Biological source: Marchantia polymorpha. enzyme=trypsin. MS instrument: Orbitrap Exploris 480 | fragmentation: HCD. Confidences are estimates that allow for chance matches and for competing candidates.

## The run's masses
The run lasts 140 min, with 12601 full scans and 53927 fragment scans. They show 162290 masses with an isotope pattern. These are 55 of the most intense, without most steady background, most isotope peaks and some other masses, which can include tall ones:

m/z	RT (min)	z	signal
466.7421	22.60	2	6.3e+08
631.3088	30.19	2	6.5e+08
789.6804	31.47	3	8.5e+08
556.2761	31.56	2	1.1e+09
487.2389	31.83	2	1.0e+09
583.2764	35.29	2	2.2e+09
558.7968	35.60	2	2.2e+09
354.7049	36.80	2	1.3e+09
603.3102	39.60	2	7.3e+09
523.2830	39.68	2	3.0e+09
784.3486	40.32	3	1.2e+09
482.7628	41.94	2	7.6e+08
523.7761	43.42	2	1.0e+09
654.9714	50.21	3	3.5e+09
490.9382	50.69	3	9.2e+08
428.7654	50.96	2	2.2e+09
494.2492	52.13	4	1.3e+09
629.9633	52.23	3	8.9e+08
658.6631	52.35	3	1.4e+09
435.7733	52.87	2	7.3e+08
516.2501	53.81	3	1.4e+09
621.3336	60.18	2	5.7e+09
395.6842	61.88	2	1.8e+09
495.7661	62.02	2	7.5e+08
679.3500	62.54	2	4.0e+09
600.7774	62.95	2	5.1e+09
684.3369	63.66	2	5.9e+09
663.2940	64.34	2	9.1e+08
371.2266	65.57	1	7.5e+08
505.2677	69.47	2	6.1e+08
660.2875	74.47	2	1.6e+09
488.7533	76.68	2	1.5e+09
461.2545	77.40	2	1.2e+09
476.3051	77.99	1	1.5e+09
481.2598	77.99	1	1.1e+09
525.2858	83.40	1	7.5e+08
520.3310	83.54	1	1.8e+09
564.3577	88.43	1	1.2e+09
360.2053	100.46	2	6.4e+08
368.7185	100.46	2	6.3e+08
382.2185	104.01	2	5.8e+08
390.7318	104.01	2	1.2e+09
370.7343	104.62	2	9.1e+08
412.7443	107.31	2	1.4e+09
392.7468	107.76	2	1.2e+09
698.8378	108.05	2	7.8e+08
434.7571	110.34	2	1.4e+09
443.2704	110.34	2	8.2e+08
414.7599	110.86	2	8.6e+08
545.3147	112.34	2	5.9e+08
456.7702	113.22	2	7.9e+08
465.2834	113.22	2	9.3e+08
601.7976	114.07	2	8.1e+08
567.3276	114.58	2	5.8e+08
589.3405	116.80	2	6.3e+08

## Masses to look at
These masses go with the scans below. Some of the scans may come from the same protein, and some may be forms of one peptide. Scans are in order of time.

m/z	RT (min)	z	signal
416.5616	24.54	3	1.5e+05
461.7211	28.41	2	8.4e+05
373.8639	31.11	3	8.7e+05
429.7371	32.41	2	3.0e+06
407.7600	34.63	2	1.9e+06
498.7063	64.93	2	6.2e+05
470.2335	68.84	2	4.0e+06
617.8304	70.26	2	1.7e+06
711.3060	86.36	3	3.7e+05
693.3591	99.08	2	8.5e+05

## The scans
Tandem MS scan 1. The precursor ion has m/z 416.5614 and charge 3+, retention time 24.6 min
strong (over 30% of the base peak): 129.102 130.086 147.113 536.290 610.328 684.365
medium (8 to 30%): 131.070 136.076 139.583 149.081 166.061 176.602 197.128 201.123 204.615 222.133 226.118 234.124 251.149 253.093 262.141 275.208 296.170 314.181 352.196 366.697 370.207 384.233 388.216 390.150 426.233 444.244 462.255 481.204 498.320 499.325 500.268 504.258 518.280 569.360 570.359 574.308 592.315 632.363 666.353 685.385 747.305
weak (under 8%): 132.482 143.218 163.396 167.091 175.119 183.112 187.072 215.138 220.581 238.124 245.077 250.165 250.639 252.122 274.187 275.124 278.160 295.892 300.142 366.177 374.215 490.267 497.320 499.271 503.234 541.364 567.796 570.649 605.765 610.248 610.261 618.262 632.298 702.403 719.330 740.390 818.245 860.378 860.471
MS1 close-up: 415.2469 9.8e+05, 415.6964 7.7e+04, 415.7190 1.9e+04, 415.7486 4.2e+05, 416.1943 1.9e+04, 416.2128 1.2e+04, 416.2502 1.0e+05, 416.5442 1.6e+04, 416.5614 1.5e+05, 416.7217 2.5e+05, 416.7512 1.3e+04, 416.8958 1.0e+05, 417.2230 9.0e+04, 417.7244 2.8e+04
Putative IDs:
- IHHDLDELKK (0.99)
From: Uncharacterized protein (AXG93_48s1110, A0A176VWI1)
Annotation: y1-H2O = 129.102 | y1-NH3 = 130.086 | y1 = 147.113 | y4-H2O^2 = 250.165 | b2 = 251.149 | b4^2 = 252.122 | y2 = 275.208 | b6^2 = 366.177 | b3 = 388.216 | y8-H2O^2 = 490.267 | y8^2 = 499.271 | y4-H2O = 499.325 | b4 = 503.234 | y9^2 = 567.796 | y5 = 632.363 | b7 = 860.378 | y7 = 860.471

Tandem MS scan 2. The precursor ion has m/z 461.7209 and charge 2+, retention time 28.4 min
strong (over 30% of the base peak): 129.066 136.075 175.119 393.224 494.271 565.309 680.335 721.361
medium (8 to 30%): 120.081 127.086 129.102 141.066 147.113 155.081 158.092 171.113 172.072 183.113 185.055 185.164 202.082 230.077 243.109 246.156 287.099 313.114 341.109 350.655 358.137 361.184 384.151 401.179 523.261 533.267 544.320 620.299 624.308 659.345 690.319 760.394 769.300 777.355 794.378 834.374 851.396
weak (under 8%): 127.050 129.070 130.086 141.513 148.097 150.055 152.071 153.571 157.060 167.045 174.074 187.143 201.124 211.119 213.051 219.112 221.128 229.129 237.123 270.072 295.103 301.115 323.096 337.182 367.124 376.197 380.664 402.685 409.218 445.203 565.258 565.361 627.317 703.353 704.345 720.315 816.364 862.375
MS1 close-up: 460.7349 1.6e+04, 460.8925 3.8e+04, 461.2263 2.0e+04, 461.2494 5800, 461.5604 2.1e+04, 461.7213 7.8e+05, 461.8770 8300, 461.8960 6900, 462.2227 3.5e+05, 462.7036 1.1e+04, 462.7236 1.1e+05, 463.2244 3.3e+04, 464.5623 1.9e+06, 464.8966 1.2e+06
Putative IDs:
- AGNDATFAR (0.99)
From: Uncharacterized protein (AXG93_48s1110, A0A176VWI1)
Annotation: immonium F = 120.081 | b2 = 129.066 | y1-NH3 = 158.092 | int(GN) = 172.072 | y1 = 175.119 | int(ND-CO) = 202.082 | int(FA) = 219.112 | y2-NH3 = 229.129 | int(ND) = 230.077 | b3 = 243.109 | y2 = 246.156 | int(GND) = 287.099 | int(NDA) = 301.115 | b4-NH3 = 341.109 | b4 = 358.137 | y3-NH3 = 376.197 | y3 = 393.224 | y4 = 494.271 | y5 = 565.309 | y6 = 680.335 | y7-NH3 = 777.355 | y7 = 794.378 | y8-NH3 = 834.374 | y8 = 851.396

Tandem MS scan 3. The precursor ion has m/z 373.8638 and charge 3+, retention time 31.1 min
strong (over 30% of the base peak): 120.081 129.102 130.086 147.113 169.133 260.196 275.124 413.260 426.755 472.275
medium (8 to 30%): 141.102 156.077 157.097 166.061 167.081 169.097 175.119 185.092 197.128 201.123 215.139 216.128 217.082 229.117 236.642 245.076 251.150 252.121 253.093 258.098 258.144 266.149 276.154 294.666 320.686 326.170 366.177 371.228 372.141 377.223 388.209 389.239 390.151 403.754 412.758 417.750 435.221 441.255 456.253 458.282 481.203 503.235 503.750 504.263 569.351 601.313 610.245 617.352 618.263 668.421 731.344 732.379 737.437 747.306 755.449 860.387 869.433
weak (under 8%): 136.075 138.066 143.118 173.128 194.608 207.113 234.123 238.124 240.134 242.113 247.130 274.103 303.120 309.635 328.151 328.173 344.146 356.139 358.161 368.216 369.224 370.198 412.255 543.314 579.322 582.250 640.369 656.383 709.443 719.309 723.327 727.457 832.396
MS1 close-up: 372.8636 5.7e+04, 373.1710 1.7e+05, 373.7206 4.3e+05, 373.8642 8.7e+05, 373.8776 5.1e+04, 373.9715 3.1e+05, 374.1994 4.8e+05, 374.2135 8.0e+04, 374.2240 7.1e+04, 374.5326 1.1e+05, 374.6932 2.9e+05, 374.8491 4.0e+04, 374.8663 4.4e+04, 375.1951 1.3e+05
Against scan 1, the neutral mass is about 128.09 Da lighter. The peaks in common include scan 1's b2, b3, b4, b4^2, b6^2, b7 and y1. Shifted by that mass, divided by the ion's charge: scan 1's y5 to 504.263 (y4 here), y7 to 732.379 (y6 here), y8^2 to 435.221 (y7^2 here), y9^2 to 503.750 (y8^2 here).
Putative IDs:
- IHHDLDELK (0.99)
From: Uncharacterized protein (AXG93_48s1110, A0A176VWI1)
Annotation: y1-H2O = 129.102 | y1-NH3 = 130.086 | y1 = 147.113 | b3^2 = 194.608 | b2 = 251.150 | b4^2 = 252.121 | y2 = 260.196 | int(DLD) = 344.146 | int(LDE) = 358.161 | b6^2 = 366.177 | b3-H2O = 370.198 | y3-H2O = 371.228 | b3 = 388.209 | y3 = 389.239 | int(HHD) = 390.151 | y7^2 = 435.221 | int(HDLD) = 481.203 | b4 = 503.235 | y8^2 = 503.750 | y4 = 504.263 | y5 = 617.352 | b6 = 731.344 | y6 = 732.379 | a7 = 832.396 | b7 = 860.387 | y7 = 869.433

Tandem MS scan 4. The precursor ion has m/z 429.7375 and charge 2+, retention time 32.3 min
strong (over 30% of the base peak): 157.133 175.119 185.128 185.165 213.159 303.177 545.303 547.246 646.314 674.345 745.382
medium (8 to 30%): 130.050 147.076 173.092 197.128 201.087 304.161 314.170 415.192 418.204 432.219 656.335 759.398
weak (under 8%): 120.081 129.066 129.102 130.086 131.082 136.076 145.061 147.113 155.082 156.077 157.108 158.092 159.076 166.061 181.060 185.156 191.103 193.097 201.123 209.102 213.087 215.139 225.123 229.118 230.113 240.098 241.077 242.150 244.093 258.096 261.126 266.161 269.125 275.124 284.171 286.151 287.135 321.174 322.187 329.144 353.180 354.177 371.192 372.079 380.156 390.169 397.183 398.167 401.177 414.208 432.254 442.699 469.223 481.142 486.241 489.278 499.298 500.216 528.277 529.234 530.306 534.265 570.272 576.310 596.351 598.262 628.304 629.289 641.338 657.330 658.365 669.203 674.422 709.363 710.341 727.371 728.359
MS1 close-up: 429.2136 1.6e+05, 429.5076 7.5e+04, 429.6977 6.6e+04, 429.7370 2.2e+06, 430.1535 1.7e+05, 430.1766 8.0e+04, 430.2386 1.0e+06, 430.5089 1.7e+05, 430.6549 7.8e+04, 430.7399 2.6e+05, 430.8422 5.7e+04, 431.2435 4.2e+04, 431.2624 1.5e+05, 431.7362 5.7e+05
Putative IDs:
- LAEIQER (0.80)
- IAEIQER (0.20)
From: Uncharacterized protein (AXG93_48s1110, A0A176VWI1)
Annotation for the first candidate: y1-H2O = 157.108 | a2 = 157.133 | y1-NH3 = 158.092 | int(AE-CO) = 173.092 | y1 = 175.119 | b2 = 185.128 | int(AE) = 201.087 | int(IQ) = 242.150 | y2-H2O = 286.151 | y2-NH3 = 287.135 | y2 = 304.161 | b3 = 314.170 | int(EIQ-H2O) = 353.180 | int(EIQ) = 371.192 | y3-H2O = 414.208 | y3-NH3 = 415.192 | y3 = 432.219 | y4-NH3 = 528.277 | y4 = 545.303 | y5-H2O = 656.335 | y5 = 674.345 | y6-H2O = 727.371 | y6-NH3 = 728.359 | y6 = 745.382

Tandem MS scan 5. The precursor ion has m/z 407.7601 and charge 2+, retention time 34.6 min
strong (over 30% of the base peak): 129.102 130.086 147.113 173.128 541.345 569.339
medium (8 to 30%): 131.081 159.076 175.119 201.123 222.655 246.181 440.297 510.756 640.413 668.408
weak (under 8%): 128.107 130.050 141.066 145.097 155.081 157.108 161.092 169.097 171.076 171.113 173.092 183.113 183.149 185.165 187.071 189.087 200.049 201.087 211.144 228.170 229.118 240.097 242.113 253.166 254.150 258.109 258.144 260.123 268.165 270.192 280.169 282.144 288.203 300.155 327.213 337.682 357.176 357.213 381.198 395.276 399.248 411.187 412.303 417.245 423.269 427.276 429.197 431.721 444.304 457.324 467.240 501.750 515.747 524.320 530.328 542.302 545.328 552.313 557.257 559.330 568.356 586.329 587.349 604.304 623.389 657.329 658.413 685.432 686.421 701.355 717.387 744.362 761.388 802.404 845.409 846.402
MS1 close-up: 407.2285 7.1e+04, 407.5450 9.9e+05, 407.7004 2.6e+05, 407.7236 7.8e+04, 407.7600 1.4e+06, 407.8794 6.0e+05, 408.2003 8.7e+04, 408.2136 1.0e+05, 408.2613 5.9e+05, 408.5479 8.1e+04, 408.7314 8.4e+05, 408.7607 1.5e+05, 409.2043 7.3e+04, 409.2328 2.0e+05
Putative IDs:
- RLGLEVK (0.98)
From: Uncharacterized protein (AXG93_48s1110, A0A176VWI1)
Annotation: y1-H2O = 129.102 | y1-NH3 = 130.086 | y1 = 147.113 | int(LG) = 171.113 | int(EV-CO) = 201.123 | y2-H2O = 228.170 | int(EV) = 229.118 | y2 = 246.181 | b2-NH3 = 253.166 | b2 = 270.192 | int(GLE-H2O) = 282.144 | int(GLE) = 300.155 | b3 = 327.213 | y3-H2O = 357.213 | precursor-NH3^2 = 399.248 | a4 = 412.303 | b4-NH3 = 423.269 | b4 = 440.297 | a5 = 541.345 | y5 = 545.328 | b5-NH3 = 552.313 | b5 = 569.339 | a6 = 640.413 | y6 = 658.413 | b6 = 668.408

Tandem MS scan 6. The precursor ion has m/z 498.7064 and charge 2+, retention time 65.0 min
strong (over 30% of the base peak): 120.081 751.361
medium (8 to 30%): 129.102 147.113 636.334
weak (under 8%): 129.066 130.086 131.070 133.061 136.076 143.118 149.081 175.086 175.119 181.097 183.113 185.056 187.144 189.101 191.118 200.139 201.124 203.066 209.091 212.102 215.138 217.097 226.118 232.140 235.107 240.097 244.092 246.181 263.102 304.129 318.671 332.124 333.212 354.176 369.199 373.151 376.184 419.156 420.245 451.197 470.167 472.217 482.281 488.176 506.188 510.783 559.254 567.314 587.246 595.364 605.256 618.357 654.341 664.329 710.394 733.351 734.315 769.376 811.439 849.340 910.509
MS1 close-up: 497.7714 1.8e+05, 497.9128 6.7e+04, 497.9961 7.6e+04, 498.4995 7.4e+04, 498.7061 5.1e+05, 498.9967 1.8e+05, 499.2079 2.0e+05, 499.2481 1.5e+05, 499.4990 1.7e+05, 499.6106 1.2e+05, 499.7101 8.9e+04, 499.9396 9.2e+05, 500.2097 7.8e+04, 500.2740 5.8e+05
Putative IDs:
- FDS[+79.9663]FSSVK (0.99)
From: Uncharacterized protein (AXG93_48s1110, A0A176VWI1)
Annotation: immonium F = 120.081 | y1-H2O = 129.102 | y1-NH3 = 130.086 | y1 = 147.113 | a2 = 235.107 | y2 = 246.181 | b2 = 263.102 | y6-H3PO4^2 = 318.671 | b3-H3PO4 = 332.124 | y3 = 333.212 | y7-H3PO4^2 = 376.184 | y4 = 420.245 | y5 = 567.314 | y6-H3PO4 = 636.334 | y6 = 734.315 | y7-H3PO4 = 751.361 | y7 = 849.340

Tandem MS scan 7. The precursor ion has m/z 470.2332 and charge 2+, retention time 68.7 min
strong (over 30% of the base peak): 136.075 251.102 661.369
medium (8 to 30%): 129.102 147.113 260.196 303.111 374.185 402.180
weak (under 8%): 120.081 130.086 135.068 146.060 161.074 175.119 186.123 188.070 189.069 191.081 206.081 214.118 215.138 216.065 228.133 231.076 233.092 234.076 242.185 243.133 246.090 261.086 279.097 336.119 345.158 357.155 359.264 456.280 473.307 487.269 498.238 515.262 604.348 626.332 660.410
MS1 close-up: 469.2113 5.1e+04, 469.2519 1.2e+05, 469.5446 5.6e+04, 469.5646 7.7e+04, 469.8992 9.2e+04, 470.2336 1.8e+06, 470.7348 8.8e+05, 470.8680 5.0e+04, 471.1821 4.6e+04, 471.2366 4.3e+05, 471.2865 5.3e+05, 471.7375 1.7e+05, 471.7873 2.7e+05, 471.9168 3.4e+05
Putative IDs:
- DYGMNVLK (0.99)
From: methylcrotonoyl-CoA carboxylase (Mp_7g14650, A0AAF6BZM1)
Annotation: y1-H2O = 129.102 | y1-NH3 = 130.086 | immonium Y = 136.075 | y1 = 147.113 | int(GM-CO) = 161.074 | int(NV-CO) = 186.123 | int(GM) = 189.069 | int(NV) = 214.118 | y2-H2O = 242.185 | int(MN) = 246.090 | a2 = 251.102 | y2 = 260.196 | b2-H2O = 261.086 | b2 = 279.097 | int(GMN) = 303.111 | b3 = 336.119 | int(MNV) = 345.158 | y3 = 359.264 | int(GMNV) = 402.180 | y4-NH3 = 456.280 | y4 = 473.307 | y5 = 604.348 | y6 = 661.369

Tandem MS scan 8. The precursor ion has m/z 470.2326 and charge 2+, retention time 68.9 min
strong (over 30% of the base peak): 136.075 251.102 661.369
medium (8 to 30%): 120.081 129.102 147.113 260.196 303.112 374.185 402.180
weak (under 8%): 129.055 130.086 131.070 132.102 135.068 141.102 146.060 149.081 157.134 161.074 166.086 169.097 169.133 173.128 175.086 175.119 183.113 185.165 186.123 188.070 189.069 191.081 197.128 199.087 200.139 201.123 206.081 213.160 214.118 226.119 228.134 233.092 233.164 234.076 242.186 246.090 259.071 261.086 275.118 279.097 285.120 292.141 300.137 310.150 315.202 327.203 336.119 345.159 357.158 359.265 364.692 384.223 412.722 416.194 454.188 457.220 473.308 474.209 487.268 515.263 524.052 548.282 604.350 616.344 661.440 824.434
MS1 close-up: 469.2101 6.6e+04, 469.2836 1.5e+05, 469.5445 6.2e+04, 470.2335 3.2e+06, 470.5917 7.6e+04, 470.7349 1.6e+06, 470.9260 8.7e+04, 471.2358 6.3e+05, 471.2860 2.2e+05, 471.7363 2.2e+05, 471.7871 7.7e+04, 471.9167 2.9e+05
Same precursor as scan 7 and at about the same time. The peaks in common include that scan's b2, b3, y1, y2, y3, y4, y5 and y6.
Putative IDs:
- DYGMNVLK (0.99)
From: methylcrotonoyl-CoA carboxylase (Mp_7g14650, A0AAF6BZM1)
Annotation: y1-H2O = 129.102 | y1-NH3 = 130.086 | immonium Y = 136.075 | y1 = 147.113 | int(GM-CO) = 161.074 | int(VL-CO) = 185.165 | int(NV-CO) = 186.123 | int(GM) = 189.069 | int(VL) = 213.160 | int(NV) = 214.118 | y2-H2O = 242.186 | int(MN) = 246.090 | a2 = 251.102 | y2 = 260.196 | b2-H2O = 261.086 | b2 = 279.097 | int(GMN) = 303.112 | int(NVL) = 327.203 | b3 = 336.119 | int(MNV) = 345.159 | y3 = 359.265 | int(GMNV) = 402.180 | y7^2 = 412.722 | y4 = 473.308 | y5 = 604.350 | y6 = 661.369 | y7 = 824.434

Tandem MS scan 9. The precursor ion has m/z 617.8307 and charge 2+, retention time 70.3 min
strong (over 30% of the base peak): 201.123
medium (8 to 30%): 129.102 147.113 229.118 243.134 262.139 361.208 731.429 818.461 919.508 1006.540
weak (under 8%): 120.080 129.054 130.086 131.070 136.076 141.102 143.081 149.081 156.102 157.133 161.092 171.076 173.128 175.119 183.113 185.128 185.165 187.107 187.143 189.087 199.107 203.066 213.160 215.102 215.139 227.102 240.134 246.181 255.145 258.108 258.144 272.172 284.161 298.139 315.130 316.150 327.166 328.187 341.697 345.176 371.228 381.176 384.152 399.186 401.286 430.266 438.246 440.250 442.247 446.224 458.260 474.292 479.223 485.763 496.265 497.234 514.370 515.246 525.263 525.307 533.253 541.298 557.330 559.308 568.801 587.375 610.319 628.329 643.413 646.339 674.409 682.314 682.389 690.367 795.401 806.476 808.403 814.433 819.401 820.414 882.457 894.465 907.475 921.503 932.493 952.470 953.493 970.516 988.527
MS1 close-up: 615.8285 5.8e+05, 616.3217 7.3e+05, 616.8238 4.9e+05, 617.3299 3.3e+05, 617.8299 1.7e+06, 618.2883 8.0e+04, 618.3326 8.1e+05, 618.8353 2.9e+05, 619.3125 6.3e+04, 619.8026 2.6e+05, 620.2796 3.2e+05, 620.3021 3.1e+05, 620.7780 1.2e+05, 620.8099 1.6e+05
Putative IDs:
- DLSTSGSLIVDK (0.99)
From: Uncharacterized protein (AXG93_48s1110, A0A176VWI1)
Annotation: y1-H2O = 129.102 | y1-NH3 = 130.086 | y1 = 147.113 | int(ST-CO) = 161.092 | int(ST-H2O) = 171.076 | int(IV-CO) = 185.165 | int(VD-CO) = 187.107 | int(ST) = 189.087 | a2 = 201.123 | int(IV) = 213.160 | int(VD) = 215.102 | b2 = 229.118 | int(GSL-H2O) = 240.134 | int(GSL) = 258.144 | y2 = 262.139 | b3-H2O = 298.139 | b3 = 316.150 | int(IVD) = 328.187 | int(SGSL) = 345.176 | y3 = 361.208 | int(GSLI) = 371.228 | b4-H2O = 399.186 | y4 = 474.292 | y5 = 587.375 | y6 = 674.409 | y7 = 731.429 | y8 = 818.461 | y9 = 919.508 | y10-H2O = 988.527 | y10 = 1006.540

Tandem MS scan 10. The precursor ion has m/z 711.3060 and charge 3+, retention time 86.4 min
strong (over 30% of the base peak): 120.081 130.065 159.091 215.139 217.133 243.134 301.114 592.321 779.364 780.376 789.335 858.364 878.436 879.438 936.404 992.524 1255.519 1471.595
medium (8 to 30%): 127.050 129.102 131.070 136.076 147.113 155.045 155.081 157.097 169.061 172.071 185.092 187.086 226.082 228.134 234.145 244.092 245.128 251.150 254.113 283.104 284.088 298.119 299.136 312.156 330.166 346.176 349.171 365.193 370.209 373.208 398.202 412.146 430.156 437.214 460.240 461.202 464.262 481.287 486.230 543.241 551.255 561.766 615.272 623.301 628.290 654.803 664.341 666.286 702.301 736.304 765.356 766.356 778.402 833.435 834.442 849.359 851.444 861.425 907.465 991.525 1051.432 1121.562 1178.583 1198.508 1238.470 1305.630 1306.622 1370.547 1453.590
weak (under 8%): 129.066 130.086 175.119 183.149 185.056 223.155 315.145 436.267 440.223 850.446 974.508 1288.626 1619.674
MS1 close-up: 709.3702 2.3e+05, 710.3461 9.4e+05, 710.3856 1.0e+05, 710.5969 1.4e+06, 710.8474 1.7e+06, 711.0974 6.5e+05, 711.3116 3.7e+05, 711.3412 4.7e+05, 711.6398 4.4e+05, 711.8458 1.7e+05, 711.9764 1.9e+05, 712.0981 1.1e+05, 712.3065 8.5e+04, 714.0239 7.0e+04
Putative IDs:
- IESSPFTDGFDFSSEHDSK (0.99)
From: Uncharacterized protein (AXG93_48s1110, A0A176VWI1)
Annotation: immonium F = 120.081 | y1-H2O = 129.102 | y1-NH3 = 130.086 | y1 = 147.113 | a2 = 215.139 | y2 = 234.145 | b2 = 243.134 | y5-H2O^2 = 299.136 | b3-H2O = 312.156 | b3 = 330.166 | int(PFT) = 346.176 | y3 = 349.171 | int(PFTD) = 461.202 | y4 = 486.230 | y5 = 615.272 | y6 = 702.301 | y13^2 = 736.304 | y7 = 789.335 | y15-H2O^2 = 849.359 | y15^2 = 858.364 | y8 = 936.404 | y9 = 1051.432 | y10 = 1198.508 | y11 = 1255.519 | y12 = 1370.547 | y13-H2O = 1453.590 | y13 = 1471.595

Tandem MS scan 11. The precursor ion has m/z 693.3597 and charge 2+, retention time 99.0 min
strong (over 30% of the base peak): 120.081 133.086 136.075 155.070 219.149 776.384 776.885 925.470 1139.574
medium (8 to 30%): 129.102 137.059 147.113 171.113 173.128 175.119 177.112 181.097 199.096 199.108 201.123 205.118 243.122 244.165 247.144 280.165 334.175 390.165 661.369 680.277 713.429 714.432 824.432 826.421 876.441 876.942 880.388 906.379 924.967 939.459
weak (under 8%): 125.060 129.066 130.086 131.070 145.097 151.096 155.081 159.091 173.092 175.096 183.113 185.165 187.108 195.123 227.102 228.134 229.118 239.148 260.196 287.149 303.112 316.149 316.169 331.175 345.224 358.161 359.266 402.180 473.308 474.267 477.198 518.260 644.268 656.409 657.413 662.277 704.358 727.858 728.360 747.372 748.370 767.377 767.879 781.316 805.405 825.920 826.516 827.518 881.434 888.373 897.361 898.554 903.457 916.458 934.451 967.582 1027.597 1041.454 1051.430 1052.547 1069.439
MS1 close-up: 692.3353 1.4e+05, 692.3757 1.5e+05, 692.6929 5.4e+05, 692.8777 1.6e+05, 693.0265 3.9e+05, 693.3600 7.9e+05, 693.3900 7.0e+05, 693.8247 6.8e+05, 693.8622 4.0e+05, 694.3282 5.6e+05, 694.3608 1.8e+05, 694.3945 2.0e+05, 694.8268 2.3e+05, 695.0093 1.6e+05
Relative to scan 7, this peptide measures about 446.25 Da heavier. The peaks in common include scan 7's y1, y2, y3, y4 and y6.
Putative IDs:
- FVSLDYGMNVLK (0.99)
From: methylcrotonoyl-CoA carboxylase (Mp_7g14650, A0AAF6BZM1)
Annotation: immonium F = 120.081 | y1-H2O = 129.102 | y1-NH3 = 130.086 | immonium Y = 136.075 | y1 = 147.113 | a2 = 219.149 | b2 = 247.144 | y2 = 260.196 | int(GMN) = 303.112 | int(SLD) = 316.149 | b3 = 334.175 | y3 = 359.266 | int(GMNV) = 402.180 | y4 = 473.308 | y9-NH3^2 = 518.260 | y6 = 661.369 | y7 = 824.432 | y8 = 939.459 | y9 = 1052.547 | y10 = 1139.574

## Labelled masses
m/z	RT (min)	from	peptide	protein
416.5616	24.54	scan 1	IHHDLDELKK	Uncharacterized protein (A0A176VWI1)
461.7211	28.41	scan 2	AGNDATFAR	Uncharacterized protein (A0A176VWI1)
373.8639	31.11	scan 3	IHHDLDELK	Uncharacterized protein (A0A176VWI1)
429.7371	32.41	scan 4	LAEIQER (I or L uncertain)	Uncharacterized protein (A0A176VWI1)
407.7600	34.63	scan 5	RLGLEVK	Uncharacterized protein (A0A176VWI1)
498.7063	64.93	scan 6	FDS[+79.9663]FSSVK	Uncharacterized protein (A0A176VWI1)
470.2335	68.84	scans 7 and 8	DYGMNVLK	methylcrotonoyl-CoA carboxylase (A0AAF6BZM1)
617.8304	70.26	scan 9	DLSTSGSLIVDK	Uncharacterized protein (A0A176VWI1)
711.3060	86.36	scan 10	IESSPFTDGFDFSSEHDSK	Uncharacterized protein (A0A176VWI1)
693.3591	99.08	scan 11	FVSLDYGMNVLK	methylcrotonoyl-CoA carboxylase (A0AAF6BZM1)

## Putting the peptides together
- Scans 1, 2, 3, 4, 5, 6, 9 and 10: 8 peptides of Uncharacterized protein (AXG93_48s1110, A0A176VWI1). These scans cover residues 642-648, 718-727, 735-741, 817-835, 873-884 and 1133-1149 of its 1189 residues.
- Scans 7, 8 and 11: 2 peptides of methylcrotonoyl-CoA carboxylase (Mp_7g14650, A0AAF6BZM1). These scans cover residues 145-156 of its 691 residues.